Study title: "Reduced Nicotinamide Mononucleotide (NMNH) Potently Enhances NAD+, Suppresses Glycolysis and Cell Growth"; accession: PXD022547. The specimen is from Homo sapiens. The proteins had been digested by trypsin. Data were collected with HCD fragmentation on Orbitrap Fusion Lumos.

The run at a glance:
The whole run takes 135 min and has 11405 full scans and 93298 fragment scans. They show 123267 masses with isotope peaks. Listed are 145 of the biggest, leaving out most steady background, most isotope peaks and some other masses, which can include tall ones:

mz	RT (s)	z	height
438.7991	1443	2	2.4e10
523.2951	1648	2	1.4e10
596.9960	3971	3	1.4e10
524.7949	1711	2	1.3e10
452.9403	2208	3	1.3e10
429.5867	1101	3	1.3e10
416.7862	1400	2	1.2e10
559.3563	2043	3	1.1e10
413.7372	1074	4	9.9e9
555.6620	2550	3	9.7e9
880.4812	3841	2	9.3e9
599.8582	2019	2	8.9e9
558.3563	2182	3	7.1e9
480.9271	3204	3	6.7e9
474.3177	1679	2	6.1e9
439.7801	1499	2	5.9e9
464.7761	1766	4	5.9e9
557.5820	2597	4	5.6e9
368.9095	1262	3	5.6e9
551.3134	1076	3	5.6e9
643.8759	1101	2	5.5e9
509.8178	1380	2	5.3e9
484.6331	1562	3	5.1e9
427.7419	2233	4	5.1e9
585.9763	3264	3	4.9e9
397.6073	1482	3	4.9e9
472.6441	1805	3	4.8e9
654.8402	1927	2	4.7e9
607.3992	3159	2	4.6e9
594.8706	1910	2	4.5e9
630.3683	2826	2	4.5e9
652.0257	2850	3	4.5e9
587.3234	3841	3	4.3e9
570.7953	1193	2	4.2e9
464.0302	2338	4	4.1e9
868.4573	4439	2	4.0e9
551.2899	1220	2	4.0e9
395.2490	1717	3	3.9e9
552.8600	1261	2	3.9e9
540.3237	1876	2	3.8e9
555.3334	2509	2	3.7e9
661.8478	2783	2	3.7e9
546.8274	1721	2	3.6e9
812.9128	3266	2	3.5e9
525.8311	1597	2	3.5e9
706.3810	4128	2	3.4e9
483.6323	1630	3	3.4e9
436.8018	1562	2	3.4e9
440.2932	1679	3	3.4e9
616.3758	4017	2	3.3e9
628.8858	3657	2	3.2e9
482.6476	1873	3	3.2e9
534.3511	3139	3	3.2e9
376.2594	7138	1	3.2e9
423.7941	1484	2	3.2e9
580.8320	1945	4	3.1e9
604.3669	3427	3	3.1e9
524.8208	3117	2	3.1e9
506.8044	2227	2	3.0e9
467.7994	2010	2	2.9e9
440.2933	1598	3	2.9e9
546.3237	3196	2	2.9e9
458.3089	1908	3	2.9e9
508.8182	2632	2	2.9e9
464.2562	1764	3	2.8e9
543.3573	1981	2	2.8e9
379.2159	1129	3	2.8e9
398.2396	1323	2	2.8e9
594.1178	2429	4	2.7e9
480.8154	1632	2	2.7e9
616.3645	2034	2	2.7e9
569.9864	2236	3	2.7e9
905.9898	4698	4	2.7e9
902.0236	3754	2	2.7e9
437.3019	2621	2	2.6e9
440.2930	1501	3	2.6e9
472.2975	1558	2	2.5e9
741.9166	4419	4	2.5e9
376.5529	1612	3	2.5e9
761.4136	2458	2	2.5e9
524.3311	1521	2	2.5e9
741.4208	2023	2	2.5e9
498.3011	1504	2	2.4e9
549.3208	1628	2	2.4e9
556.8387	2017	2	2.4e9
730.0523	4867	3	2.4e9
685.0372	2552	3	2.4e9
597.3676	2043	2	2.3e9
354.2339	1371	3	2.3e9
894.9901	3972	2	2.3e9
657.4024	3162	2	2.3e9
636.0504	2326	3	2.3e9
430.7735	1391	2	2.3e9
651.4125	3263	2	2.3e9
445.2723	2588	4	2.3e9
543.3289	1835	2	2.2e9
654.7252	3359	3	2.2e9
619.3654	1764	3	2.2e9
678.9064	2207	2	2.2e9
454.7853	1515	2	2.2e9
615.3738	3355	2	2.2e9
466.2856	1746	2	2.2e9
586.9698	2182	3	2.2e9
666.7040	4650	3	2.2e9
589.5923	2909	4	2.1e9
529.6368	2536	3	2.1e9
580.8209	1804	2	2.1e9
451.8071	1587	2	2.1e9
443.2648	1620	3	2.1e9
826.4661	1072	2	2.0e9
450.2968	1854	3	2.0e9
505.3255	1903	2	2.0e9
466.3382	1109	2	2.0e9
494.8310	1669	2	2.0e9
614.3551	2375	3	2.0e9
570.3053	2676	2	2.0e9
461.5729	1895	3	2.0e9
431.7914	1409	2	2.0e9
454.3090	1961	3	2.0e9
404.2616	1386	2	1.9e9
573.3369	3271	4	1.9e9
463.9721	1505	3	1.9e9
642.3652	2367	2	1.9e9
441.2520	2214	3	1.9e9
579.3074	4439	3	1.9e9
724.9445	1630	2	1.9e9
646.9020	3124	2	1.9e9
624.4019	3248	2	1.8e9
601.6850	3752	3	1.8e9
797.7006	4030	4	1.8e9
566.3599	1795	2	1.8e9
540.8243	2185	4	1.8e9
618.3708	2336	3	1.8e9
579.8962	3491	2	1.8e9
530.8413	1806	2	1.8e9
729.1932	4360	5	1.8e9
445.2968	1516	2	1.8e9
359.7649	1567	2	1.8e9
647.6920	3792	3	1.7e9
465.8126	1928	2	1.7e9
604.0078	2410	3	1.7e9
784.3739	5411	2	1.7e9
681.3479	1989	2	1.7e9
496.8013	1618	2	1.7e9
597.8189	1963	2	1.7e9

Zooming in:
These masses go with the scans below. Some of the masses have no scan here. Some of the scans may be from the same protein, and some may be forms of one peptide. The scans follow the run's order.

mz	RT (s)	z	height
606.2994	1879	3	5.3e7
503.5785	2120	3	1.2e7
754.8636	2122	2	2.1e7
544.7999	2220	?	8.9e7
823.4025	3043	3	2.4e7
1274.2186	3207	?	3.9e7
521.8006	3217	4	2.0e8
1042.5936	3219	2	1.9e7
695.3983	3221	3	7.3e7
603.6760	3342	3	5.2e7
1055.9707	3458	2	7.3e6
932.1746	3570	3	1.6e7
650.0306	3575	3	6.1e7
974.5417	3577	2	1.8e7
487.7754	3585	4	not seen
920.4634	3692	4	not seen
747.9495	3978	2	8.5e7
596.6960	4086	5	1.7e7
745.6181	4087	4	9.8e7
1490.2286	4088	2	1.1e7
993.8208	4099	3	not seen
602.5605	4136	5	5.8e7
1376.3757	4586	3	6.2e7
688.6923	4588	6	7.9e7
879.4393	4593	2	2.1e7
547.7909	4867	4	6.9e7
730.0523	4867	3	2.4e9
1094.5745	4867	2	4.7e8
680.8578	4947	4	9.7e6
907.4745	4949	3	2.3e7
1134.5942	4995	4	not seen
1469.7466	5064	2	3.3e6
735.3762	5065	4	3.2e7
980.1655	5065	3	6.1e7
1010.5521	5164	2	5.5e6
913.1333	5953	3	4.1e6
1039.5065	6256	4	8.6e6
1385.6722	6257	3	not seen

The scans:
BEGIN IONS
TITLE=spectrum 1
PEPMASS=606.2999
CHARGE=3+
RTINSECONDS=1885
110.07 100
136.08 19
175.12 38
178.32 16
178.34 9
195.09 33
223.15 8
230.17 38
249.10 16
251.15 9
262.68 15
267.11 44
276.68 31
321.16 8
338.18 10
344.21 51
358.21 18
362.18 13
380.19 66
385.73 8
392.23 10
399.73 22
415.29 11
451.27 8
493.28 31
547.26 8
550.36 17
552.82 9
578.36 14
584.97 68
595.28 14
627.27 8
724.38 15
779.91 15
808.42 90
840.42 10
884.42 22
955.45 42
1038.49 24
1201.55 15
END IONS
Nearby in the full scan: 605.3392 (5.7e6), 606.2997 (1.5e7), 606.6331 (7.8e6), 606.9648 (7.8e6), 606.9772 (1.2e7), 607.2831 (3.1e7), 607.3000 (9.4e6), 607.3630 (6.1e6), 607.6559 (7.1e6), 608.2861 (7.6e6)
Peak annotations:
- 110.07: imm(H)
- 808.42: y11-CH4SO(2+)
- 584.97: prec-CH4SO(3+)
- 955.45: y7
- 175.12: y1
- 230.17: whole tag
- 195.09: b2
- 276.68: b3(2+)
- 1038.49: y8-CH4SO
- 884.42: y6
- 136.08: imm(Y)
- 358.21: b4(2+)
- 1201.55: y9-CH4SO
- 724.38: y5
- 338.18: y2
- 840.42: y11(2+)
- 451.27: y3
- 627.27: b8(2+)
- 321.16: y2-NH3
- 547.26: b7(2+)
Leading candidate: HGK[TMT6plex]YM[Oxidation]AC[Carbamidomethyl]C[Carbamidomethyl]LLYR
Match probability: 0.99
From: Tubulin alpha-1B chain (TUBA1B, P68363) (or a close relative)

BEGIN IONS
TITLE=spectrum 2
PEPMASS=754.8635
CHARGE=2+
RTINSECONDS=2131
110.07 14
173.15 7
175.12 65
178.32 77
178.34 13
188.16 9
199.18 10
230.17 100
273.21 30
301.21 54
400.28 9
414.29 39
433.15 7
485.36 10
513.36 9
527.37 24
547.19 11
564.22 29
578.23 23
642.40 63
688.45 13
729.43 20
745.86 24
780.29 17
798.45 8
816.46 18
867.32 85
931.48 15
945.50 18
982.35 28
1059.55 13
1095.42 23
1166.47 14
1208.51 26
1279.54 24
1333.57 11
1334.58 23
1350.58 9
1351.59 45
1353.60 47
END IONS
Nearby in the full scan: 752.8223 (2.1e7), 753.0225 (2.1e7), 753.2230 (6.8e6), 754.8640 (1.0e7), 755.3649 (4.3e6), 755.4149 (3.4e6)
Peak annotations:
- 230.17: whole tag
- 867.32: y7
- 175.12: y1
- 642.40: b4
- 301.21: b1
- 414.29: b2
- 273.21: a1
- 564.22: y4
- 982.35: y8
- 1208.51: y10
- 527.37: b3
- 745.86: prec-H2O(2+)
- 1095.42: y9
- 729.43: b5
- 816.46: b6
- 945.50: b7
- 780.29: y6
- 1059.55: b8
- 547.19: y4-NH3
- 798.45: b6-H2O
- 433.15: y3-NH3
Leading candidate: [TMT6plex]-ALLDSSENC[Carbamidomethyl]DR
Match probability: 0.99
From: Regulation of nuclear pre-mRNA domain-containing protein 2 (RPRD2, Q5VT52)

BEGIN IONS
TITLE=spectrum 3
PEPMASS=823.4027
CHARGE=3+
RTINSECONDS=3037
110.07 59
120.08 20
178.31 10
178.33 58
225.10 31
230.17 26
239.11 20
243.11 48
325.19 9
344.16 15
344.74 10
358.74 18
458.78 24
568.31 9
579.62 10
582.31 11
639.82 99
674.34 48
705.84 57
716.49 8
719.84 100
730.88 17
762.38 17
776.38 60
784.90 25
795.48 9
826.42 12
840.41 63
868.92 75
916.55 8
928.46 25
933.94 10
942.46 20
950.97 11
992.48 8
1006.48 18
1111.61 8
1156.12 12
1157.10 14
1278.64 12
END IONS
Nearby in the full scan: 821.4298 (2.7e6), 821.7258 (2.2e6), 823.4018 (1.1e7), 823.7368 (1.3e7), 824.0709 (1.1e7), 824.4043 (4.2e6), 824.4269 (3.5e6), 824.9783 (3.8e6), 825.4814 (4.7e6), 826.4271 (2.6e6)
Peak annotations:
- 719.84: b8(2+)
- 639.82: b7(2+)
- 868.92: b11(2+)
- 840.41: b10(2+)
- 776.38: b9(2+)
- 110.07: imm(H)
- 243.11: y2
- 225.10: y2-H2O
- 230.17: whole tag
- 458.78: b4(2+)
- 120.08: imm(F)
- 942.46: b12(2+)
- 239.11: int TH
- 358.74: b2(2+)
- 1006.48: b13(2+)
- 344.16: y3
- 1278.64: b7
- 582.31: b6(2+)
- 933.94: b12-NH3(2+)
- 916.55: b4
Leading candidate: [TMT6plex]-K[TMT6plex]EAESC[Carbamidomethyl]DC[Carbamidomethyl]LQGFQLTHS
Match probability: 0.99
From: Tubulin beta-4B chain (TUBB4B, P68371) (or a close relative)

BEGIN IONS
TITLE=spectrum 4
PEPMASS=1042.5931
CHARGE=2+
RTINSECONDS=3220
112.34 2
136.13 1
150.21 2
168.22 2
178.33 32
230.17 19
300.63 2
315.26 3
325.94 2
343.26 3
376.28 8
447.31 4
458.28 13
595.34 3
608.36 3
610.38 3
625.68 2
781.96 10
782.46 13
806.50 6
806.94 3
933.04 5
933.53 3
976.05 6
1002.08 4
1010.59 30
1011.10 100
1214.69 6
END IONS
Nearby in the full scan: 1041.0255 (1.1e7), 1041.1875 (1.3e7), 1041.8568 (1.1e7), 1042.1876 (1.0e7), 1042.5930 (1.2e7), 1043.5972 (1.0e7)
Peak annotations:
- 1010.59: prec-CH4SO(2+)
- 230.17: whole tag
- 458.28: b2
- 376.28: y1
- 1214.69: b6
- 806.50: y5-CH4SO
- 447.31: y2
- 610.38: y3
- 315.26: a1
- 343.26: b1
- 595.34: b3
Leading candidate: [TMT6plex]-LDHK[TMT6plex]FDLM[Oxidation]YAK[TMT6plex]
Match probability: 0.90
From: Tubulin alpha-1B chain (TUBA1B, P68363) (or a close relative)

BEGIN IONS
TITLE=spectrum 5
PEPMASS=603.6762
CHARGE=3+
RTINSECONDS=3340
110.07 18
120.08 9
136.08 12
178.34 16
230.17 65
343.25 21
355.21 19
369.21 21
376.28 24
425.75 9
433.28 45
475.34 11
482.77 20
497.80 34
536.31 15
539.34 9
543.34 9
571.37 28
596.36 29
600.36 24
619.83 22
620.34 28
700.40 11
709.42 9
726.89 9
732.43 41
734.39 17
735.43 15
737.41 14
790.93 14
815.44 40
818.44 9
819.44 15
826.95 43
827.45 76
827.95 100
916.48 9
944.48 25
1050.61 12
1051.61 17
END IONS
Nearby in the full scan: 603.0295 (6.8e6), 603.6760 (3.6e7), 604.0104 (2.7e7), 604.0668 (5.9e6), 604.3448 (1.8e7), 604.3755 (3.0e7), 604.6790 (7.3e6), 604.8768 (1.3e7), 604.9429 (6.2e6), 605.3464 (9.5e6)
Peak annotations:
- 230.17: whole tag
- 433.28: y5(2+)
- 815.44: b5
- 497.80: y6(2+)
- 596.36: y3
- 571.37: b3
- 620.34: y8(2+) isotope
- 944.48: b6
- 376.28: y1
- 619.83: y8(2+)
- 343.25: b1
- 735.43: y4-NH3
- 136.08: imm(Y)
- 700.40: b4
- 539.34: y2
- 916.48: a6
Leading candidate: [TMT6plex]-LLDEDEIRGYK[TMT6plex]
Match probability: 0.99
From: 17S U2 SnRNP complex component HTATSF1 (HTATSF1, O43719)

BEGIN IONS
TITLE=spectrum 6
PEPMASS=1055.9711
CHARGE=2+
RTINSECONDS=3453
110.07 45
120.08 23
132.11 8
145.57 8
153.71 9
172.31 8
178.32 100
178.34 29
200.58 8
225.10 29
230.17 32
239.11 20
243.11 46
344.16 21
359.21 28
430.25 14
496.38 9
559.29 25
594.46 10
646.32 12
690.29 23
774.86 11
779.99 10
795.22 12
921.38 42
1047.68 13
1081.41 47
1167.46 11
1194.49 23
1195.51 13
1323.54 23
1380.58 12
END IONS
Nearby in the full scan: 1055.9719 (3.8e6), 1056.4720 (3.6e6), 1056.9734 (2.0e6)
Relative to scan 3, the neutral mass is about 357.26 Da lighter. Shared peaks include that scan's y2 and y3. Shifted by that mass: scan 3's b4 to 559.29 (b3 here), b7 to 921.38 (b6 here).
Peak annotations:
- 1081.41: b7
- 243.11: y2
- 110.07: imm(H)
- 921.38: b6
- 230.17: whole tag
- 225.10: y2-H2O
- 359.21: b1
- 559.29: b3
- 1194.49: b8
- 120.08: imm(F)
- 344.16: y3
- 239.11: int TH
- 430.25: b2
- 646.32: b4
Leading candidate: [TMT6plex]-EAESC[Carbamidomethyl]DC[Carbamidomethyl]LQGFQLTHS
Match probability: 0.99
From: Tubulin beta-4B chain (TUBB4B, P68371) (or a close relative)

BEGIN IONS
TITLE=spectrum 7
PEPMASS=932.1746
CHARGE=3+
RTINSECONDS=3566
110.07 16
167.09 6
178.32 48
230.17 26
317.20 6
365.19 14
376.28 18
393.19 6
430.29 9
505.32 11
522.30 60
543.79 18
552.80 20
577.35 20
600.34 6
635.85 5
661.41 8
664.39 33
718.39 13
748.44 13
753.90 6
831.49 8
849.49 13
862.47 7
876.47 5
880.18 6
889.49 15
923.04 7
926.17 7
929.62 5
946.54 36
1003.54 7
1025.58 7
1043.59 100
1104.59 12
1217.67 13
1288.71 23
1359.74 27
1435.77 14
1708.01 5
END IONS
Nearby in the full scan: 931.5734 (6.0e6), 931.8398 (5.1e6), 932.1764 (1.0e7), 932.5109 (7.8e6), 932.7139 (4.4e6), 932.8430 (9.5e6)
Peak annotations:
- 1043.59: y8
- 522.30: y8(2+)
- 946.54: y7
- 664.39: b4
- 1359.74: b11
- 230.17: whole tag
- 1288.71: b10
- 577.35: b3
- 376.28: y1
- 110.07: imm(H)
- 889.49: b6
- 1435.77: y12
- 718.39: y12(2+)
- 1217.67: b9
- 748.44: y5
- 849.49: y6
- 1104.59: b8
- 505.32: y2
- 430.29: b2
- 661.41: y4
- 1025.58: y8-H2O
- 926.17: prec-H2O(3+)
- 1003.54: b7
- 393.19: int PTGH
- 317.20: b1
- 876.47: b15(2+)
Leading candidate: [TMT6plex]-SLFSPQNTLAAPTGHPPTSGVEK[TMT6plex]
Match probability: 0.99
From: Regulation of nuclear pre-mRNA domain-containing protein 2 (RPRD2, Q5VT52)

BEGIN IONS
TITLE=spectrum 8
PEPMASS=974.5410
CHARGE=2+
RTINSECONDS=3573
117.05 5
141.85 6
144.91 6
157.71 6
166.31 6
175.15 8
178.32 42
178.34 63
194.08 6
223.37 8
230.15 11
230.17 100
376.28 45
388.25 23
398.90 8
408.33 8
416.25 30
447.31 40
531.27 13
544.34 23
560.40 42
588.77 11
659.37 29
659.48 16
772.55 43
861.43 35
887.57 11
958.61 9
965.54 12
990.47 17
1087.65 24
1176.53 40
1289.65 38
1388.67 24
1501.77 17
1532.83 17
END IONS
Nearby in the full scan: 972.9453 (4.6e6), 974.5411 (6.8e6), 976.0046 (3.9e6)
Peak annotations:
- 230.17: whole tag
- 376.28: y1
- 772.55: y5
- 560.40: y3
- 1176.53: b8
- 447.31: y2
- 861.43: b5
- 659.37: b3
- 1388.67: b10
- 1087.65: y8
- 544.34: b2
- 990.47: b6
- 1501.77: b11
- 659.48: y4
- 531.27: b7(2+)
- 965.54: prec-H2O(2+)
- 887.57: y6
- 588.77: b8(2+)
- 958.61: y7
Leading candidate: WK[TMT6plex]DSDEADLVLAK[TMT6plex]
Match probability: 0.98
From: Chromobox protein homolog 3 (CBX3, Q13185)

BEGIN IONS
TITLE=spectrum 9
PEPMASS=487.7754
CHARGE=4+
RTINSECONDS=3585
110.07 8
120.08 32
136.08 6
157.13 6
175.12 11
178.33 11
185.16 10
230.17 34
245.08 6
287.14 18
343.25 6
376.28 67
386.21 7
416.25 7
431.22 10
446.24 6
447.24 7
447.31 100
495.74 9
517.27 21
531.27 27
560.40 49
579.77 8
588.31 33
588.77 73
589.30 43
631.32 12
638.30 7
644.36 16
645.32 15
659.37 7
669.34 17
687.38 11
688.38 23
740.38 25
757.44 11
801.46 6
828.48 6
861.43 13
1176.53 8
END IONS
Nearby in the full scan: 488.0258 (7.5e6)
Same neutral mass as scan 8, at another charge and at about the same time. The peaks in common include scan 8's b3, b5, b8, b8(2+), y1, y2 and y3.
Peak annotations:
- 447.31: y2
- 588.77: b8(2+)
- 376.28: y1
- 560.40: y3
- 230.17: whole tag
- 645.32: b9(2+)
- 861.43: b5
- 431.22: b5(2+)
- 495.74: b6(2+)
- 579.77: b8-H2O(2+)
- 1176.53: b8
- 659.37: b3
- 245.08: int DE
Leading candidate: WK[TMT6plex]DSDEADLVLAK[TMT6plex]
Match probability: 0.99
From: Chromobox protein homolog 3 (CBX3, Q13185)

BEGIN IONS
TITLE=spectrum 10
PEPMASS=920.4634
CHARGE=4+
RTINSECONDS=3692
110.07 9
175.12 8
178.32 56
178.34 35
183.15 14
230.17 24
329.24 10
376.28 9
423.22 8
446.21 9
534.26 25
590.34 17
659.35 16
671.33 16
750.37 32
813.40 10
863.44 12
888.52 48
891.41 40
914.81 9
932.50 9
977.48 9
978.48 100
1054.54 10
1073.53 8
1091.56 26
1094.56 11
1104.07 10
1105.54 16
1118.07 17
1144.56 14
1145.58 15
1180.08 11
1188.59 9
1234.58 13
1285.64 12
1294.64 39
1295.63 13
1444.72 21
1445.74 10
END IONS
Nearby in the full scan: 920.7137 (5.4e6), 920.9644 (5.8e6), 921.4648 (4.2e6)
Peak annotations:
- 978.48: b7
- 891.41: y8
- 1294.64: y22(2+)
- 750.37: b5
- 1091.56: b8
- 534.26: y5
- 230.17: whole tag
- 1444.72: y13
- 590.34: b4
- 1118.07: b17(2+)
- 1105.54: y10
- 671.33: y6
- 1234.58: y11
- 863.44: b6
- 1285.64: b10-H2O
- 1180.08: y20-NH3(2+)
- 1094.56: y18(2+)
- 329.24: b1
- 110.07: imm(H)
- 446.21: y8(2+)
- 175.12: y1
Leading candidate: [TMT6plex]-VSSSC[Carbamidomethyl]LDLPDSTEEK[TMT6plex]GAPIETLGYHSASNR
Match probability: 0.99
From: Regulation of nuclear pre-mRNA domain-containing protein 2 (RPRD2, Q5VT52)

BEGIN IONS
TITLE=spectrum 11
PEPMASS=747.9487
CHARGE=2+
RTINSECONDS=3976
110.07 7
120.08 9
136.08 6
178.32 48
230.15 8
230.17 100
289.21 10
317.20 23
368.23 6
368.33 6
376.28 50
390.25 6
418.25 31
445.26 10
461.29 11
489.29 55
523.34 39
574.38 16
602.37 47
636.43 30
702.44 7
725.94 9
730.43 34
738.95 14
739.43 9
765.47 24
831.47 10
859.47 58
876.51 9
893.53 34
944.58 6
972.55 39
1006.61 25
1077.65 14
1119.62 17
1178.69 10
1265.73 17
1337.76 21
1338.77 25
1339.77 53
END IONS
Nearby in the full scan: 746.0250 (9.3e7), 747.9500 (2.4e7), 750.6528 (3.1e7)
Peak annotations:
- 230.17: whole tag
- 859.47: b6
- 489.29: b3
- 376.28: y1
- 602.37: b4
- 972.55: b7
- 523.34: y2
- 893.53: y5
- 730.43: b5
- 418.25: b2
- 636.43: y3
- 1006.61: y6
- 765.47: y4
- 317.20: b1
- 1119.62: b8
- 574.38: a4
- 1077.65: y7
- 738.95: prec-H2O(2+)
- 461.29: a3
- 289.21: a1
- 831.47: a6
- 1178.69: y8
- 120.08: imm(F)
- 876.51: y5-NH3
- 739.43: prec-NH3(2+)
- 702.44: a5
- 390.25: a2
Leading candidate: [TMT6plex]-STAIQELFK[TMT6plex]
Match probability: 0.99
From: Tubulin beta-4B chain (TUBB4B, P68371) (or a close relative)

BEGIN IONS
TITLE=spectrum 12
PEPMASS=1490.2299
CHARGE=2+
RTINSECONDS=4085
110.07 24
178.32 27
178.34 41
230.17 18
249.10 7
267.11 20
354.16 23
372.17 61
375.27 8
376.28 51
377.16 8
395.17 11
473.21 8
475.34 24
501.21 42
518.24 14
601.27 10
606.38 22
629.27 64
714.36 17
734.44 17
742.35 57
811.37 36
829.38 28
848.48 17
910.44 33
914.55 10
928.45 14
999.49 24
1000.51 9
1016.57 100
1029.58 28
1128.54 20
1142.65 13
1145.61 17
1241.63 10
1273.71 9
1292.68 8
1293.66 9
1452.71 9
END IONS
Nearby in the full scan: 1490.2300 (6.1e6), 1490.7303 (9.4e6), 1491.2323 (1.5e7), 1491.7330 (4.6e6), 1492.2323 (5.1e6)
Peak annotations:
- 1016.57: y7
- 629.27: b5
- 372.17: b3
- 742.35: b6
- 376.28: y1
- 501.21: b4
- 811.37: b7-H2O
- 910.44: b8-H2O
- 829.38: b7
- 475.34: y2
- 999.49: b9
- 110.07: imm(H)
- 354.16: b3-H2O
- 606.38: y3
- 267.11: int HE
- 1128.54: b10
- 230.17: whole tag
- 1145.61: y8
- 734.44: y4
- 714.36: a6
- 848.48: y5
- 928.45: b8
- 395.17: int HEQ
- 601.27: a5
- 1452.71: y10
- 473.21: a4
- 377.16: int HEQ-H2O
- 1292.68: y9
- 249.10: int HE-H2O
Leading candidate: AYHEQLSVAEITNAC[Carbamidomethyl]FEPANQMVK[TMT6plex]
Match probability: 0.99
From: Tubulin alpha-1B chain (TUBA1B, P68363) (or a close relative)

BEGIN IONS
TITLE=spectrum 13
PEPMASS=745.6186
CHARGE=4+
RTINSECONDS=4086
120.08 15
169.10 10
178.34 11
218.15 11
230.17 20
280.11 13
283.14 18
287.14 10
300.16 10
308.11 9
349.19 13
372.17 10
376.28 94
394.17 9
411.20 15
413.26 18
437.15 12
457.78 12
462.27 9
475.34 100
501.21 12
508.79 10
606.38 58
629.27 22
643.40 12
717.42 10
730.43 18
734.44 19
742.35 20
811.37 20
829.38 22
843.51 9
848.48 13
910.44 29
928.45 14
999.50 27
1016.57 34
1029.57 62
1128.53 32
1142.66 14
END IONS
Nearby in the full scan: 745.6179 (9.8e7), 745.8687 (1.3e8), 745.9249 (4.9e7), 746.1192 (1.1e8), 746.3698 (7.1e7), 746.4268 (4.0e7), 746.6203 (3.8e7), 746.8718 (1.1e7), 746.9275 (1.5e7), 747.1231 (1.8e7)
Same neutral mass as scan 12, at another charge and at about the same time. The peaks in common include that scan's b8, b10, y1, y2, y3, y4, y5 and y7.
Peak annotations:
- 475.34: y2
- 376.28: y1
- 606.38: y3
- 1016.57: y7
- 1128.53: b10
- 910.44: b8-H2O
- 629.27: b5
- 829.38: b7
- 811.37: b7-H2O
- 742.35: b6
- 230.17: whole tag
- 734.44: y4
- 283.14: int PAN
- 120.08: imm(F)
- 411.20: int PANQ
- 928.45: b8
- 848.48: y5
- 280.11: int C[Carbamidomethyl]F-CO
- 437.15: int C[Carbamidomethyl]FE
- 501.21: b4
- 508.79: y7(2+)
- 287.14: int TNA
- 372.17: b3
- 169.10: int PA
- 717.42: y4-NH3
- 308.11: int C[Carbamidomethyl]F
Leading candidate: AYHEQLSVAEITNAC[Carbamidomethyl]FEPANQMVK[TMT6plex]
Match probability: 0.99
From: Tubulin alpha-1B chain (TUBA1B, P68363) (or a close relative)

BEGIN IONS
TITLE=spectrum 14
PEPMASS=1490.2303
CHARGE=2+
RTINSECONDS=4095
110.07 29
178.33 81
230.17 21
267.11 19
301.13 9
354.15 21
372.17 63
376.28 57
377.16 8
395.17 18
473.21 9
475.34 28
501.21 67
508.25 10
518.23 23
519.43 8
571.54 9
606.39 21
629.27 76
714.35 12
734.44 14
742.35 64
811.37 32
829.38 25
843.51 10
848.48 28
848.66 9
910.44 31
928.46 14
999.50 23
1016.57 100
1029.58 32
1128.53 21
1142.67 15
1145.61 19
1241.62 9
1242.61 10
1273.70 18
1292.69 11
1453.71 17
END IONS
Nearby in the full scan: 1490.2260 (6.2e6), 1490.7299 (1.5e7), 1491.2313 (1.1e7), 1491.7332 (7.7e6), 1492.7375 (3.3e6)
The same neutral mass as scan 13, at another charge and at about the same time. Shared peaks include scan 13's b8, b10, y1, y2, y3, y4, y5 and y7.
Peak annotations:
- 1016.57: y7
- 629.27: b5
- 501.21: b4
- 742.35: b6
- 372.17: b3
- 376.28: y1
- 811.37: b7-H2O
- 910.44: b8-H2O
- 110.07: imm(H)
- 475.34: y2
- 848.48: y5
- 829.38: b7
- 999.50: b9
- 1128.53: b10
- 354.15: b3-H2O
- 606.39: y3
- 230.17: whole tag
- 1145.61: y8
- 267.11: int HE
- 395.17: int HEQ
- 734.44: y4
- 928.46: b8
- 714.35: a6
- 1292.69: y9
- 508.25: int HEQL
- 301.13: int YH
- 473.21: a4
- 1241.62: b11
Leading candidate: AYHEQLSVAEITNAC[Carbamidomethyl]FEPANQMVK[TMT6plex]
Match probability: 0.99
From: Tubulin alpha-1B chain (TUBA1B, P68363) (or a close relative)

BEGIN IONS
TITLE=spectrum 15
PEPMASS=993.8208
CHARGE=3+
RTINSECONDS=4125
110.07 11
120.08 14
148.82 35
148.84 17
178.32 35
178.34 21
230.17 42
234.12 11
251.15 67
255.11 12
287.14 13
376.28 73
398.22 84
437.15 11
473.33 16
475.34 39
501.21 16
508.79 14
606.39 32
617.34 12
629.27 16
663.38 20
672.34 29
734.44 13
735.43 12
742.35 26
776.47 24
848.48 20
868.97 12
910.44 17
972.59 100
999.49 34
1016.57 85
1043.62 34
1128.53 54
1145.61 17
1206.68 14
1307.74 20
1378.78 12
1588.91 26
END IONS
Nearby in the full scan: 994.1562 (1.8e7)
The same neutral mass as scan 12, in a different charge state. The peaks in common include scan 12's b10, y1, y2, y3, y4, y5, y7 and y8.
Peak annotations:
- 1016.57: y7
- 376.28: y1
- 1128.53: b10
- 230.17: whole tag
- 475.34: y2
- 999.49: b9
- 606.39: y3
- 742.35: b6
- 848.48: y5
- 1145.61: y8
- 910.44: b8-H2O
- 629.27: b5
- 501.21: b4
- 120.08: imm(F)
- 508.79: y7(2+)
- 734.44: y4
- 287.14: int TNA
- 110.07: imm(H)
Leading candidate: AYHEQLSVAEITNAC[Carbamidomethyl]FEPANQMVK[TMT6plex]
Match probability: 0.99
From: Tubulin alpha-1B chain (TUBA1B, P68363) (or a close relative)

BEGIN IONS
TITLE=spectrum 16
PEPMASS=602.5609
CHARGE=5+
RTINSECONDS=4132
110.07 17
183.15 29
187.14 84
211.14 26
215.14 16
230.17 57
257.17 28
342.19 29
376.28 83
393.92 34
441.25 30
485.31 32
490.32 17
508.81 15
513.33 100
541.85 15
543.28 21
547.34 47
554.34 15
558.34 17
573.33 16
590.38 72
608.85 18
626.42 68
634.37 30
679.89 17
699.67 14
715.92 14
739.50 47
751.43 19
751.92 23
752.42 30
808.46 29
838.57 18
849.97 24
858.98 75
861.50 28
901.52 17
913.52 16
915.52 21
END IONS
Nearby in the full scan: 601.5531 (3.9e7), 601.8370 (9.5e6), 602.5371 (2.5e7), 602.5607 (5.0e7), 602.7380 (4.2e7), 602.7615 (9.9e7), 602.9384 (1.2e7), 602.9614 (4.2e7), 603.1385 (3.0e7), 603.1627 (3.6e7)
Peak annotations:
- 513.33: y2
- 187.14: a2
- 376.28: y1
- 858.98: b13(2+)
- 590.38: y8(2+)
- 626.42: y3
- 230.17: whole tag
- 739.50: y4
- 393.92: y8(3+)
- 485.31: y6(2+)
- 441.25: int PLMV
- 342.19: int PLM
- 183.15: int LP-CO
- 257.17: y2(2+)
- 211.14: int LP
- 849.97: b13-H2O(2+)
- 915.52: b14(2+)
- 751.43: b10(2+)
- 838.57: y5
- 558.34: int K[TMT6plex]EA
- 110.07: imm(H)
- 215.14: b2
- 541.85: y7(2+)
- 554.34: int PLMVI
- 715.92: b9(2+)
Leading candidate: TLEDGK[TMT6plex]K[TMT6plex]EAAASGLPLMVIIHK[TMT6plex]
Match probability: 0.99
From: Thioredoxin domain-containing protein 12 (TXNDC12, O95881)

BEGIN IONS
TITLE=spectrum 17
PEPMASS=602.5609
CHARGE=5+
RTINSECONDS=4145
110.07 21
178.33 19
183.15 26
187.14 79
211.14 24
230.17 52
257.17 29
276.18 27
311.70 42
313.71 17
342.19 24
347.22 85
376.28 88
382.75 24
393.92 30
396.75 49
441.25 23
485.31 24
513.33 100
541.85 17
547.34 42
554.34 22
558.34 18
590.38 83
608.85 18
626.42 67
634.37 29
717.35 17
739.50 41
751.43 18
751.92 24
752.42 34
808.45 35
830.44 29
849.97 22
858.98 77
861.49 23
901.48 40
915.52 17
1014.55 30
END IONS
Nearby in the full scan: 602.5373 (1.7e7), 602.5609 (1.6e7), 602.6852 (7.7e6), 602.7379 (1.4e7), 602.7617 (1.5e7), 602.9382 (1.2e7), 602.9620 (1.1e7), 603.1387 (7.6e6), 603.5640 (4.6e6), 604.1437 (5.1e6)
Same precursor as scan 16 and at about the same time. The peaks in common include that scan's y2, y2(2+), y3, y4, y6(2+), y7(2+), y8(2+) and y8(3+).
Peak annotations:
- 513.33: y2
- 376.28: y1
- 590.38: y8(2+)
- 187.14: a2
- 858.98: b13(2+)
- 626.42: y3
- 230.17: whole tag
- 739.50: y4
- 393.92: y8(3+)
- 257.17: y2(2+)
- 183.15: int LP-CO
- 342.19: int PLM
- 211.14: int LP
- 485.31: y6(2+)
- 441.25: int PLMV
- 554.34: int PLMVI
- 849.97: b13-H2O(2+)
- 110.07: imm(H)
- 751.43: b10(2+)
- 558.34: int K[TMT6plex]EA
- 541.85: y7(2+)
- 313.71: y3(2+)
- 915.52: b14(2+)
Leading candidate: TLEDGK[TMT6plex]K[TMT6plex]EAAASGLPLMVIIHK[TMT6plex]
Match probability: 0.90
From: Thioredoxin domain-containing protein 12 (TXNDC12, O95881)

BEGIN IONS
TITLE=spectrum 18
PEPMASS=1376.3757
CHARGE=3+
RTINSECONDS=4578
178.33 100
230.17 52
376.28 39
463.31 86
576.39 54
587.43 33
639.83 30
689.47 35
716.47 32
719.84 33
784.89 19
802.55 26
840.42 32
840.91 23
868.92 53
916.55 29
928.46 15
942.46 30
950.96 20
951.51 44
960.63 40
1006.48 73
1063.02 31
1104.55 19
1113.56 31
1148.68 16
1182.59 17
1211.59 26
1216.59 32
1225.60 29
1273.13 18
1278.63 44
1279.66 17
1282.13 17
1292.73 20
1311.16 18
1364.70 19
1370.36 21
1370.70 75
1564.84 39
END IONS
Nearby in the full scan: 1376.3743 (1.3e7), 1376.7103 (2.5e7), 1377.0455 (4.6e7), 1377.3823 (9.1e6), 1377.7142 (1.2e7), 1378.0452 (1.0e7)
Relative to scan 3, this peptide measures about 1658.92 Da heavier. The peaks in common include scan 3's b4, b7, b7(2+), b8(2+), b10(2+), b11(2+), b12(2+) and b13(2+).
Peak annotations:
- 463.31: y2
- 1370.70: prec-NH3(3+)
- 1006.48: b13(2+)
- 576.39: y3
- 868.92: b11(2+)
- 230.17: whole tag
- 1278.63: b7
- 951.51: y18(2+)
- 960.63: y7
- 1564.84: y15
- 376.28: y1
- 689.47: y4
- 719.84: b8(2+)
- 587.43: b1
- 716.47: b2
- 1216.59: b17-H2O(2+)
- 840.42: b10(2+)
- 1063.02: b14(2+)
- 1113.56: b15(2+)
- 942.46: b12(2+)
- 639.83: b7(2+)
- 916.55: b4
- 1225.60: b17(2+)
- 802.55: y5
- 1370.36: prec-H2O(3+)
- 1292.73: y11
- 1104.55: b15-H2O(2+)
- 1273.13: b18-H2O(2+)
- 1279.66: y24-H2O(2+)
- 1282.13: b18(2+)
- 1148.68: y9
Leading candidate: [TMT6plex]-K[TMT6plex]EAESC[Carbamidomethyl]DC[Carbamidomethyl]LQGFQLTHSLGGGTGSGMGTLLISK[TMT6plex]
Match probability: 0.75
Also possible: [TMT6plex]-K[TMT6plex]EAESC[Carbamidomethyl]DC[Carbamidomethyl]LQGFQLTHSLGGGTGSGMGTLLLSK[TMT6plex] - 0.20
From: Tubulin beta-4B chain (TUBB4B, P68371) (or a close relative)

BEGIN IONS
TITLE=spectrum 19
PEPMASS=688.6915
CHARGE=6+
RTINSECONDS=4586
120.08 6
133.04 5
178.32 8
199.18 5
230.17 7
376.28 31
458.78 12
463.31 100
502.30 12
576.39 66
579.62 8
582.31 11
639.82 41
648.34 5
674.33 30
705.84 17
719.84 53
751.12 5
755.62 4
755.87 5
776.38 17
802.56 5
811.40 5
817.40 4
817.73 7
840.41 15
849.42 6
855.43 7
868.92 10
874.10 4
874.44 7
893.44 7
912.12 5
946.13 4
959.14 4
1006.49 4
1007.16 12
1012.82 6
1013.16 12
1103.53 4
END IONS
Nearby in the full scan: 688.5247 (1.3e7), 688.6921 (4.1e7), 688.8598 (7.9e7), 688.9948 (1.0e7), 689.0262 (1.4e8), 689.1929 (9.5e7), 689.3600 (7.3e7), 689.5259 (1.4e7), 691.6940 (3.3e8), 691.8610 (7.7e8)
Compared with scan 3, this peptide measures about 1658.92 Da heavier. Shared peaks include scan 3's b4(2+), b6(2+), b7(2+), b8(2+), b9(2+), b10(2+), b11(2+) and b13(2+).
Peak annotations:
- 463.31: y2
- 576.39: y3
- 719.84: b8(2+)
- 639.82: b7(2+)
- 376.28: y1
- 776.38: b9(2+)
- 840.41: b10(2+)
- 1013.16: b25(3+) isotope
- 502.30: b5(2+)
- 458.78: b4(2+)
- 582.31: b6(2+)
- 868.92: b11(2+)
- 874.44: b19(3+) isotope
- 817.73: b17(3+) isotope
- 230.17: whole tag
- 120.08: imm(F)
- 1012.82: b25(3+)
- 912.12: b21(3+)
- 133.04: imm(C(cam))
- 802.56: y5
- 817.40: b17(3+)
- 874.10: b19(3+)
- 1006.49: b13(2+)
Leading candidate: [TMT6plex]-K[TMT6plex]EAESC[Carbamidomethyl]DC[Carbamidomethyl]LQGFQLTHSLGGGTGSGMGTLLISK[TMT6plex]
Match probability: 0.75
Also possible: [TMT6plex]-K[TMT6plex]EAESC[Carbamidomethyl]DC[Carbamidomethyl]LQGFQLTHSLGGGTGSGMGTLLLSK[TMT6plex] - 0.20
From: Tubulin beta-4B chain (TUBB4B, P68371) (or a close relative)

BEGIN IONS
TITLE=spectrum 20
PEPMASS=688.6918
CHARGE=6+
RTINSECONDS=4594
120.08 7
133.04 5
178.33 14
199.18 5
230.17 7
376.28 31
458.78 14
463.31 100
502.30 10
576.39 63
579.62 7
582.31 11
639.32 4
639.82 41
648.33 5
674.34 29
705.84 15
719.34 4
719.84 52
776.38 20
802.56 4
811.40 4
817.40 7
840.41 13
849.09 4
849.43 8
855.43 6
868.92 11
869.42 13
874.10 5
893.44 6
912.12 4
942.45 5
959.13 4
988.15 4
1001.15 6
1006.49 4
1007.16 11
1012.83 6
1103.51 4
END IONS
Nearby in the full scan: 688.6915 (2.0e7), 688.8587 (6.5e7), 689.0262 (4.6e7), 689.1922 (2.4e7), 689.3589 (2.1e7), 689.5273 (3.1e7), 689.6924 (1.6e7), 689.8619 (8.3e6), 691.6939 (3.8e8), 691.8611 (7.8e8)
Against scan 3, this peptide measures about 1658.92 Da heavier. Recurring here: scan 3's b6(2+), b7(2+), b8(2+), b9(2+), b10(2+), b11(2+), b12(2+) and b13(2+).
Peak annotations:
- 463.31: y2
- 576.39: y3
- 719.84: b8(2+)
- 639.82: b7(2+)
- 376.28: y1
- 776.38: b9(2+)
- 458.78: b4(2+)
- 840.41: b10(2+)
- 869.42: b11(2+) isotope
- 582.31: b6(2+)
- 868.92: b11(2+)
- 502.30: b5(2+)
- 817.40: b17(3+)
- 230.17: whole tag
- 120.08: imm(F)
- 1012.83: b25(3+)
- 874.10: b19(3+)
- 133.04: imm(C(cam))
- 942.45: b12(2+)
- 1006.49: b13(2+)
- 912.12: b21(3+)
- 802.56: y5
Leading candidate: [TMT6plex]-K[TMT6plex]EAESC[Carbamidomethyl]DC[Carbamidomethyl]LQGFQLTHSLGGGTGSGMGTLLISK[TMT6plex]
Match probability: 0.75
Also possible: [TMT6plex]-K[TMT6plex]EAESC[Carbamidomethyl]DC[Carbamidomethyl]LQGFQLTHSLGGGTGSGMGTLLLSK[TMT6plex] - 0.20
From: Tubulin beta-4B chain (TUBB4B, P68371) (or a close relative)

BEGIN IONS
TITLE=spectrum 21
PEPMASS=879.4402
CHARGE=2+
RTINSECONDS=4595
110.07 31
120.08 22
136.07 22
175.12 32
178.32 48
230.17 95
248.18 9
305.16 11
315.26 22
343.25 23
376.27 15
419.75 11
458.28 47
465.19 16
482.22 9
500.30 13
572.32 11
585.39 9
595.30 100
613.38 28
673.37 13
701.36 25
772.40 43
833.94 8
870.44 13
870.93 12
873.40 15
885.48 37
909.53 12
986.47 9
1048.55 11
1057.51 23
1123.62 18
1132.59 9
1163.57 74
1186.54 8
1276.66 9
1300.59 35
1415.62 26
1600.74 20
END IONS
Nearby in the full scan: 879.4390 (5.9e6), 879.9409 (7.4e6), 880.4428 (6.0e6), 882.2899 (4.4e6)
Peak annotations:
- 595.30: y4
- 230.17: whole tag
- 1163.57: b8
- 458.28: b2
- 772.40: b5
- 885.48: b6
- 1300.59: y10
- 175.12: y1
- 1415.62: y11
- 701.36: b4
- 1057.51: y8
- 343.25: b1
- 315.26: a1
- 136.07: imm(Y)
- 120.08: imm(F)
- 465.19: y3-NH3
- 673.37: a4
- 870.93: prec-NH3(2+)
- 1048.55: b7
- 305.16: y2-NH3
- 572.32: b3
- 482.22: y3
- 1276.66: b9
- 986.47: y7
- 1186.54: y9
Leading candidate: [TMT6plex]-IDNEALYDIC[Carbamidomethyl]FR
Match probability: 0.99
From: Tubulin beta-4B chain (TUBB4B, P68371) (or a close relative)

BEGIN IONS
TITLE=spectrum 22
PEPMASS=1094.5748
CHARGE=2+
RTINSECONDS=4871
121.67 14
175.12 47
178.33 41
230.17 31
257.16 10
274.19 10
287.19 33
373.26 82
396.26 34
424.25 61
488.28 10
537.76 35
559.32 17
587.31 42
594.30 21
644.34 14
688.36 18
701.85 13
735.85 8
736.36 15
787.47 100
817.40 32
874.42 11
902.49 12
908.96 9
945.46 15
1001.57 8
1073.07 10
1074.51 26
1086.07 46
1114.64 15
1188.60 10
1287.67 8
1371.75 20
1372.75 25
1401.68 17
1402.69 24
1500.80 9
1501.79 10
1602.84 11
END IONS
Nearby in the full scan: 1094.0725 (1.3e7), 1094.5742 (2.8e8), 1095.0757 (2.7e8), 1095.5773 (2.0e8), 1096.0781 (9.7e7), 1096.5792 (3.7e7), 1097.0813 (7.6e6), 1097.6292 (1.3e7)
Peak annotations:
- 787.47: y7
- 373.26: y3
- 424.25: b2
- 175.12: y1
- 1086.07: prec-NH3(2+)
- 587.31: b3
- 396.26: a2
- 287.19: b1
- 817.40: b5
- 230.17: whole tag
- 1074.51: b8
- 1372.75: y13 isotope
- 1402.69: b11 isotope
- 594.30: b9(2+)
- 1371.75: y13
- 688.36: b4
- 1401.68: b11
- 559.32: a3
- 945.46: b7
- 1114.64: y10
- 902.49: y8
- 874.42: b6
- 257.16: y2-NH3
- 488.28: y4
- 1501.79: y14 isotope
- 274.19: y2
- 1500.80: y14
- 1001.57: y9
- 735.85: b12-H2O(2+)
Leading candidate: [TMT6plex]-GHYTEGAELVDSVLDVVR
Match probability: 0.99
From: Tubulin beta-4B chain (TUBB4B, P68371) (or a close relative)

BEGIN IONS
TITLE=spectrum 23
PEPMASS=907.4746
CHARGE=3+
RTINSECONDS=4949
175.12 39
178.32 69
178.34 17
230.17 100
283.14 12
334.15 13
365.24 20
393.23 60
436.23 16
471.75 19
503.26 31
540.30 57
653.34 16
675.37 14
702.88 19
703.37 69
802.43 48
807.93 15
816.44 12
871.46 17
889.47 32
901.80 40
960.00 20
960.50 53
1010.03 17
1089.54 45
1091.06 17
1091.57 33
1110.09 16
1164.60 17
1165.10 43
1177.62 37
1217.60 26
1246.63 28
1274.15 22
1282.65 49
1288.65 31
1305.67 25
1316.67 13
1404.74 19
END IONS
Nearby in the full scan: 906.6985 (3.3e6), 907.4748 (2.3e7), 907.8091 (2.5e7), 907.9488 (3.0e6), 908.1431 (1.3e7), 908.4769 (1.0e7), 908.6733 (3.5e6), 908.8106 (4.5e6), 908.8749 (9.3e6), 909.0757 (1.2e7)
Peak annotations:
- 230.17: whole tag
- 703.37: b3
- 393.23: b1
- 540.30: b2
- 960.50: b6
- 802.43: b4
- 1089.54: b7
- 1165.10: y18(2+) isotope
- 901.80: prec-NH3(3+)
- 175.12: y1
- 1177.62: y8
- 1091.57: y17(2+) isotope
- 889.47: b5
- 1288.65: y9-NH3
- 503.26: y4
- 1217.60: b8
- 1305.67: y9
- 365.24: a1
- 960.00: y15(2+)
- 702.88: y10(2+)
- 1404.74: y10
- 871.46: b5-H2O
- 1164.60: y18(2+)
- 1091.06: y17(2+)
- 653.34: y9(2+)
- 807.93: y12-NH3(2+)
- 675.37: a3
- 1316.67: b9
- 816.44: y12(2+)
Leading candidate: [TMT6plex]-YFYVSAEQVVQGMK[TMT6plex]EAQER
Match probability: 0.99
From: Thioredoxin domain-containing protein 12 (TXNDC12, O95881)

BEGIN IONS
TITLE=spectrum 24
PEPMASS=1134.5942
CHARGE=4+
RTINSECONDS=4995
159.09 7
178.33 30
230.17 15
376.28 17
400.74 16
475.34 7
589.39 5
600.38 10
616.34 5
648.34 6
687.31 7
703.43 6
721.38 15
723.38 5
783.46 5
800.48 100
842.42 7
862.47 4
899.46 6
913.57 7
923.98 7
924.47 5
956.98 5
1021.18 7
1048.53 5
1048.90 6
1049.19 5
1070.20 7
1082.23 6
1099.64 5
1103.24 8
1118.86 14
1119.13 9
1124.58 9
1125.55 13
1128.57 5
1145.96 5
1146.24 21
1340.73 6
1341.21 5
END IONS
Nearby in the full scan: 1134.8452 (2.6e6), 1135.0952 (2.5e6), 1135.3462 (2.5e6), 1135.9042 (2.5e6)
Peak annotations:
- 800.48: y5
- 376.28: y1
- 400.74: y5(2+)
- 230.17: whole tag
- 475.34: y2
- 913.57: y6
- 159.09: imm(W)
- 842.42: b10(2+)
- 703.43: y4
- 648.34: b7(2+)
- 783.46: y5-NH3
- 589.39: y3
- 1099.64: y7
Leading candidate: [TMT6plex]-M[Oxidation]SMK[TMT6plex]EVDEQMLNVQNK[TMT6plex]NSSYFVEWIPNNVK[TMT6plex] selected as M+1
Match probability: 0.55
Also possible: [TMT6plex]-MSM[Oxidation]K[TMT6plex]EVDEQMLNVQNK[TMT6plex]NSSYFVEWIPNNVK[TMT6plex] selected as M+1 - 0.25; [TMT6plex]-MSMK[TMT6plex]EVDEQM[Oxidation]LNVQNK[TMT6plex]NSSYFVEWIPNNVK[TMT6plex] selected as M+1 - 0.05
From: Tubulin beta-4B chain (TUBB4B, P68371) (or a close relative)

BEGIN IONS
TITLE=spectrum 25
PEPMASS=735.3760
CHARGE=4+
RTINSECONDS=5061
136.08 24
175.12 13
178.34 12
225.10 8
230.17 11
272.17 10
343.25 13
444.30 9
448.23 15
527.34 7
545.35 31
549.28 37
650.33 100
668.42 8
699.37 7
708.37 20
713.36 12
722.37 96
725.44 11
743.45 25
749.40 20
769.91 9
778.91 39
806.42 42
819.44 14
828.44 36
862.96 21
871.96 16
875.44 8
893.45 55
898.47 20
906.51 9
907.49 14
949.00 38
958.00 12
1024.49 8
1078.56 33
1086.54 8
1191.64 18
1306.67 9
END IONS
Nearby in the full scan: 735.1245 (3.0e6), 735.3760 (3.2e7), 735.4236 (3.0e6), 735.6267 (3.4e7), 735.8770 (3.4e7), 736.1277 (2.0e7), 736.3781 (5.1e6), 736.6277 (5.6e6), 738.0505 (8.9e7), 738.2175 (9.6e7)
Peak annotations:
- 650.33: y5
- 722.37: b11(2+)
- 893.45: y8
- 806.42: y7
- 778.91: b12(2+)
- 949.00: b16-H2O(2+)
- 549.28: y4
- 828.44: b13(2+)
- 1078.56: b8
- 545.35: b3
- 743.45: b5
- 136.08: imm(Y)
- 862.96: b14-H2O(2+)
- 749.40: y6
- 898.47: b15-H2O(2+)
- 1191.64: b9
- 871.96: b14(2+)
- 448.23: y3
- 907.49: b15(2+)
- 819.44: b13-H2O(2+)
- 175.12: y1
- 343.25: b1
- 713.36: b11-H2O(2+)
- 958.00: b16(2+)
- 725.44: b5-H2O
- 230.17: whole tag
- 906.51: b6
- 444.30: b2
- 1306.67: b10
- 769.91: b12-H2O(2+)
- 1024.49: y9
- 1086.54: b19-H2O(2+)
- 875.44: y8-H2O
- 527.34: b3-H2O
Leading candidate: [TMT6plex]-LTTPTYGDLN[Deamidated]HLVSATMSGVTTC[Carbamidomethyl]LR
Match probability: 0.98
From: Tubulin beta-4B chain (TUBB4B, P68371) (or a close relative)

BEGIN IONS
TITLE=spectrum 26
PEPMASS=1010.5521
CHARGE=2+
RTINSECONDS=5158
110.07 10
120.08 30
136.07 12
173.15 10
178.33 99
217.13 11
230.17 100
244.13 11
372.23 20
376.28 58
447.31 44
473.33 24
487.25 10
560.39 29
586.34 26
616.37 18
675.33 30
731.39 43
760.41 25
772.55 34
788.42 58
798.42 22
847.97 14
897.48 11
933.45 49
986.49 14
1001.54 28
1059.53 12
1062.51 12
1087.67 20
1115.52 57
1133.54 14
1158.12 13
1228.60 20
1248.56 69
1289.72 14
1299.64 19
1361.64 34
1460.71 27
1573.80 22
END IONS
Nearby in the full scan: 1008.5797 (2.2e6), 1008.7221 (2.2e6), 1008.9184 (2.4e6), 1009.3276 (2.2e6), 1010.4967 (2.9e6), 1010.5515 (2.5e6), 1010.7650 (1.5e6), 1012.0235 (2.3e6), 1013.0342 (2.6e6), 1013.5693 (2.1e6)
Against scan 9, the neutral mass is about 72.02 Da heavier. Recurring here: scan 9's y1, y2 and y3. Moved by the same mass: scan 9's b3 to 731.39, b5 to 933.45, b8 to 1248.56.
Peak annotations:
- 230.17: whole tag
- 1248.56: b8
- 376.28: y1
- 1115.52: b7-H2O
- 933.45: b5
- 447.31: y2
- 731.39: b3
- 772.55: y5
- 1361.64: b9
- 560.39: y3
- 1001.54: prec-H2O(2+)
- 1460.71: b10
- 1573.80: b11
- 1087.67: y8
- 616.37: b2
- 1133.54: b7
- 1289.72: y10
- 1062.51: b6
Leading candidate: [TMT6plex]-WK[Lactyl]DSDEADLVLAK[TMT6plex]
Match probability: 0.75
From: Chromobox protein homolog 3 (CBX3, Q13185), if the peptide is right

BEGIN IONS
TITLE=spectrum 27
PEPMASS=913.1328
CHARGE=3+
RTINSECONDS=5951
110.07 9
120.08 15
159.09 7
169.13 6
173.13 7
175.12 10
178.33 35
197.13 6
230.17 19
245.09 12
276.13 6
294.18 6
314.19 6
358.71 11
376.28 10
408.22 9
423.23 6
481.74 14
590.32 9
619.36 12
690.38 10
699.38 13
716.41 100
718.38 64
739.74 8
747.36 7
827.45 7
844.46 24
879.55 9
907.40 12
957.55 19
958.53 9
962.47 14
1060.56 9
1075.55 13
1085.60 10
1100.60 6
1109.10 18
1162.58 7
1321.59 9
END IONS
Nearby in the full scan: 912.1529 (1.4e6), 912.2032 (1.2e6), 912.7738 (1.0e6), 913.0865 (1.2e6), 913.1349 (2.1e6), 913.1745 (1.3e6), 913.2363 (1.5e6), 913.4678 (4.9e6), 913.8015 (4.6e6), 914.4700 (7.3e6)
Peak annotations:
- 716.41: y6
- 718.38: b4
- 844.46: y7
- 957.55: y8
- 230.17: whole tag
- 120.08: imm(F)
- 962.47: b6
- 1075.55: b7
- 699.38: y6-NH3
- 619.36: y5
- 245.09: int PM[Oxidation]
- 358.71: y6(2+)
- 1085.60: y9
- 175.12: y1
- 690.38: a4
- 590.32: b3
- 1162.58: b8
- 827.45: y7-NH3
- 197.13: int PV
- 169.13: int PV-CO
- 423.23: y3
- 276.13: int FQ
- 294.18: int PPV
Leading candidate: [TMT6plex]-LSC[Carbamidomethyl]QPM[Oxidation]LSLDDFQLQPPVTFR
Match probability: 0.99
From: Nucleoplasmin-3 (NPM3, O75607)

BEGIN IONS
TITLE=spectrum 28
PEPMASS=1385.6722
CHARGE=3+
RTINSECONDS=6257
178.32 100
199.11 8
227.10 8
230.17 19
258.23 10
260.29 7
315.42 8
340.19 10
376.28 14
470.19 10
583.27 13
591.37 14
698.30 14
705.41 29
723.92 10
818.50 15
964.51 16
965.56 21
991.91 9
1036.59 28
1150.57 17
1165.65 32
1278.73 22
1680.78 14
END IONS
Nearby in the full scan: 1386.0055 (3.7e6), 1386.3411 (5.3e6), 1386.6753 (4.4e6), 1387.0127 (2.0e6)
Peak annotations:
- 1165.65: y8
- 705.41: y4
- 1036.59: y7
- 1278.73: y9
- 965.56: y6
- 230.17: whole tag
- 1150.57: b8
- 964.51: b6
- 818.50: y5
- 376.28: y1
- 591.37: y3
- 1680.78: b12
- 698.30: int PEENLD
- 583.27: int PEENL
- 470.19: int PEEN
- 340.19: int PEL
- 199.11: int EP-CO
- 227.10: int EP
Leading candidate: WK[TMT6plex]GFTDADNTWEPEENLDC[Carbamidomethyl]PELIEAFLNSQK[TMT6plex]
Match probability: 0.90
From: Chromobox protein homolog 3 (CBX3, Q13185)

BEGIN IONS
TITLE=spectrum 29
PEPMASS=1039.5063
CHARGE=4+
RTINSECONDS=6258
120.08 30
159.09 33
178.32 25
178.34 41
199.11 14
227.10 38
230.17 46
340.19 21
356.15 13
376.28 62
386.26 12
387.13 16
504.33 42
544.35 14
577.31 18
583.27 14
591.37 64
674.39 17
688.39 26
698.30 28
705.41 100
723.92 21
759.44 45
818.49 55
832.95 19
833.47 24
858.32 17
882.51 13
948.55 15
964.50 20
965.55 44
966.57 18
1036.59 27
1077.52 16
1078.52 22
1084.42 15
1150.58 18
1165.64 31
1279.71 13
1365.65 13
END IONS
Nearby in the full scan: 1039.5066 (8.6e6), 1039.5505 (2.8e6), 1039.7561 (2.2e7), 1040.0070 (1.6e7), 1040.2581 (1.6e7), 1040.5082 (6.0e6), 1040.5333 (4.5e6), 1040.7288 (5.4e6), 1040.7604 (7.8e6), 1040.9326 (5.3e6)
Same neutral mass as scan 28, in a different charge state and at about the same time. Shared peaks include that scan's b8, y1, y3, y4, y5, y6, y7 and y8.
Peak annotations:
- 705.41: y4
- 591.37: y3
- 376.28: y1
- 818.49: y5
- 230.17: whole tag
- 965.55: y6
- 504.33: y2
- 227.10: int EP
- 159.09: imm(W)
- 1165.64: y8
- 120.08: imm(F)
- 698.30: int PEENLD
- 1036.59: y7
- 688.39: y4-NH3
- 340.19: int PEL
- 964.50: b6
- 1150.58: b8
- 387.13: int C[Carbamidomethyl]PE
- 948.55: y6-NH3
- 199.11: int EP-CO
- 583.27: int PEENL
- 544.35: b2
- 1365.65: b10
Leading candidate: WK[TMT6plex]GFTDADNTWEPEENLDC[Carbamidomethyl]PELIEAFLNSQK[TMT6plex]
Match probability: 0.90
From: Chromobox protein homolog 3 (CBX3, Q13185)

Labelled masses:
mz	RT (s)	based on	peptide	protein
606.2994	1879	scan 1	HGK[TMT6plex]YM[Oxidation]AC[Carbamidomethyl]C[Carbamidomethyl]LLYR	TUBA1B (or a close relative)
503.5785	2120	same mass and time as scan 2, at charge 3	[TMT6plex]-ALLDSSENC[Carbamidomethyl]DR	RPRD2
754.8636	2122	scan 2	[TMT6plex]-ALLDSSENC[Carbamidomethyl]DR	RPRD2
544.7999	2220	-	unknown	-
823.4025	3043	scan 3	[TMT6plex]-K[TMT6plex]EAESC[Carbamidomethyl]DC[Carbamidomethyl]LQGFQLTHS	TUBB4B (or a close relative)
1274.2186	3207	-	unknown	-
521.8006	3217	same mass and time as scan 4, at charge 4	[TMT6plex]-LDHK[TMT6plex]FDLM[Oxidation]YAK[TMT6plex]	TUBA1B (or a close relative)
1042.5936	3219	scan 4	[TMT6plex]-LDHK[TMT6plex]FDLM[Oxidation]YAK[TMT6plex]	TUBA1B (or a close relative)
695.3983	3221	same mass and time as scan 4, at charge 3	[TMT6plex]-LDHK[TMT6plex]FDLM[Oxidation]YAK[TMT6plex]	TUBA1B (or a close relative)
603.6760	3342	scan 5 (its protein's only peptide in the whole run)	[TMT6plex]-LLDEDEIRGYK[TMT6plex]	HTATSF1 (rests on one peptide)
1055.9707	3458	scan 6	[TMT6plex]-EAESC[Carbamidomethyl]DC[Carbamidomethyl]LQGFQLTHS	TUBB4B (or a close relative)
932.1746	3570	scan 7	[TMT6plex]-SLFSPQNTLAAPTGHPPTSGVEK[TMT6plex]	RPRD2
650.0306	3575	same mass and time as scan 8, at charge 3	WK[TMT6plex]DSDEADLVLAK[TMT6plex]	CBX3
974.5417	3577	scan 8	WK[TMT6plex]DSDEADLVLAK[TMT6plex]	CBX3
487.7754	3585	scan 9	WK[TMT6plex]DSDEADLVLAK[TMT6plex]	CBX3
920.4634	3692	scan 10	[TMT6plex]-VSSSC[Carbamidomethyl]LDLPDSTEEK[TMT6plex]GAPIETLGYHSASNR	RPRD2
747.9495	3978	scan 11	[TMT6plex]-STAIQELFK[TMT6plex]	TUBB4B (or a close relative)
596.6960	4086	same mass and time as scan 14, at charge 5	AYHEQLSVAEITNAC[Carbamidomethyl]FEPANQMVK[TMT6plex]	TUBA1B (or a close relative)
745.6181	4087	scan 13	AYHEQLSVAEITNAC[Carbamidomethyl]FEPANQMVK[TMT6plex]	TUBA1B (or a close relative)
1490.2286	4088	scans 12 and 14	AYHEQLSVAEITNAC[Carbamidomethyl]FEPANQMVK[TMT6plex]	TUBA1B (or a close relative)
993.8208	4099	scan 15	AYHEQLSVAEITNAC[Carbamidomethyl]FEPANQMVK[TMT6plex]	TUBA1B (or a close relative)
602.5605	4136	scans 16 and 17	TLEDGK[TMT6plex]K[TMT6plex]EAAASGLPLMVIIHK[TMT6plex]	TXNDC12
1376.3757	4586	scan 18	[TMT6plex]-K[TMT6plex]EAESC[Carbamidomethyl]DC[Carbamidomethyl]LQGFQLTHSLGGGTGSGMGTLLISK[TMT6plex] (I or L uncertain)	TUBB4B (or a close relative)
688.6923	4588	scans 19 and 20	[TMT6plex]-K[TMT6plex]EAESC[Carbamidomethyl]DC[Carbamidomethyl]LQGFQLTHSLGGGTGSGMGTLLISK[TMT6plex] (I or L uncertain)	TUBB4B (or a close relative)
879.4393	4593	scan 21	[TMT6plex]-IDNEALYDIC[Carbamidomethyl]FR	TUBB4B (or a close relative)
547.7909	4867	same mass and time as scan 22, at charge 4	[TMT6plex]-GHYTEGAELVDSVLDVVR	TUBB4B (or a close relative)
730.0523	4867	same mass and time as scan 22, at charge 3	[TMT6plex]-GHYTEGAELVDSVLDVVR	TUBB4B (or a close relative)
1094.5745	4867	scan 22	[TMT6plex]-GHYTEGAELVDSVLDVVR	TUBB4B (or a close relative)
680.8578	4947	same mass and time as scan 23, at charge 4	[TMT6plex]-YFYVSAEQVVQGMK[TMT6plex]EAQER	TXNDC12
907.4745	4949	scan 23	[TMT6plex]-YFYVSAEQVVQGMK[TMT6plex]EAQER	TXNDC12
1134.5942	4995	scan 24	[TMT6plex]-M[Oxidation]SMK[TMT6plex]EVDEQMLNVQNK[TMT6plex]NSSYFVEWIPNNVK[TMT6plex] selected as M+1 (site uncertain)	TUBB4B (or a close relative)
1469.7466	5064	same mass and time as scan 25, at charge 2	[TMT6plex]-LTTPTYGDLN[Deamidated]HLVSATMSGVTTC[Carbamidomethyl]LR	TUBB4B (or a close relative)
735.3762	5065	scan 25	[TMT6plex]-LTTPTYGDLN[Deamidated]HLVSATMSGVTTC[Carbamidomethyl]LR	TUBB4B (or a close relative)
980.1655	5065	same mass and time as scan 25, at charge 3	[TMT6plex]-LTTPTYGDLN[Deamidated]HLVSATMSGVTTC[Carbamidomethyl]LR	TUBB4B (or a close relative)
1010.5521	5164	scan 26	[TMT6plex]-WK[Lactyl]DSDEADLVLAK[TMT6plex] (uncertain)	CBX3, if the peptide is right
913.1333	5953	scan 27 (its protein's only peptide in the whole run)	[TMT6plex]-LSC[Carbamidomethyl]QPM[Oxidation]LSLDDFQLQPPVTFR	NPM3 (rests on one peptide)
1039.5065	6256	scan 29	WK[TMT6plex]GFTDADNTWEPEENLDC[Carbamidomethyl]PELIEAFLNSQK[TMT6plex]	CBX3
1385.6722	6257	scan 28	WK[TMT6plex]GFTDADNTWEPEENLDC[Carbamidomethyl]PELIEAFLNSQK[TMT6plex]	CBX3

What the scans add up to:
- Scans 1, 4, 12, 13, 14 and 15: 3 peptides of Tubulin alpha-1B chain (TUBA1B, P68363). These scans cover residues 281-304, 309-320 and 391-401 of its 451 residues. Each could also come from a close relative.
- Scans 2, 7 and 10: 3 peptides of Regulation of nuclear pre-mRNA domain-containing protein 2 (RPRD2, Q5VT52). These scans cover residues 895-905, 973-995 and 1067-1096 of its 1461 residues.
- Scans 3, 6, 11, 18, 19, 20, 21, 22, 24 and 25: 8 peptides of Tubulin beta-4B chain (TUBB4B, P68371). These scans cover residues 104-154, 202-213, 217-241, 321-350 and 371-379 of its 445 residues. Each could also come from a close relative.
- Scans 8, 9, 28 and 29: 2 peptides of Chromobox protein homolog 3 (CBX3, Q13185). These scans cover residues 51-81 and 142-154 of its 183 residues. Scan 26 may belong here too.
- Scans 16, 17 and 23: 2 peptides of Thioredoxin domain-containing protein 12 (TXNDC12, O95881). These scans cover residues 42-63 and 139-157 of its 172 residues.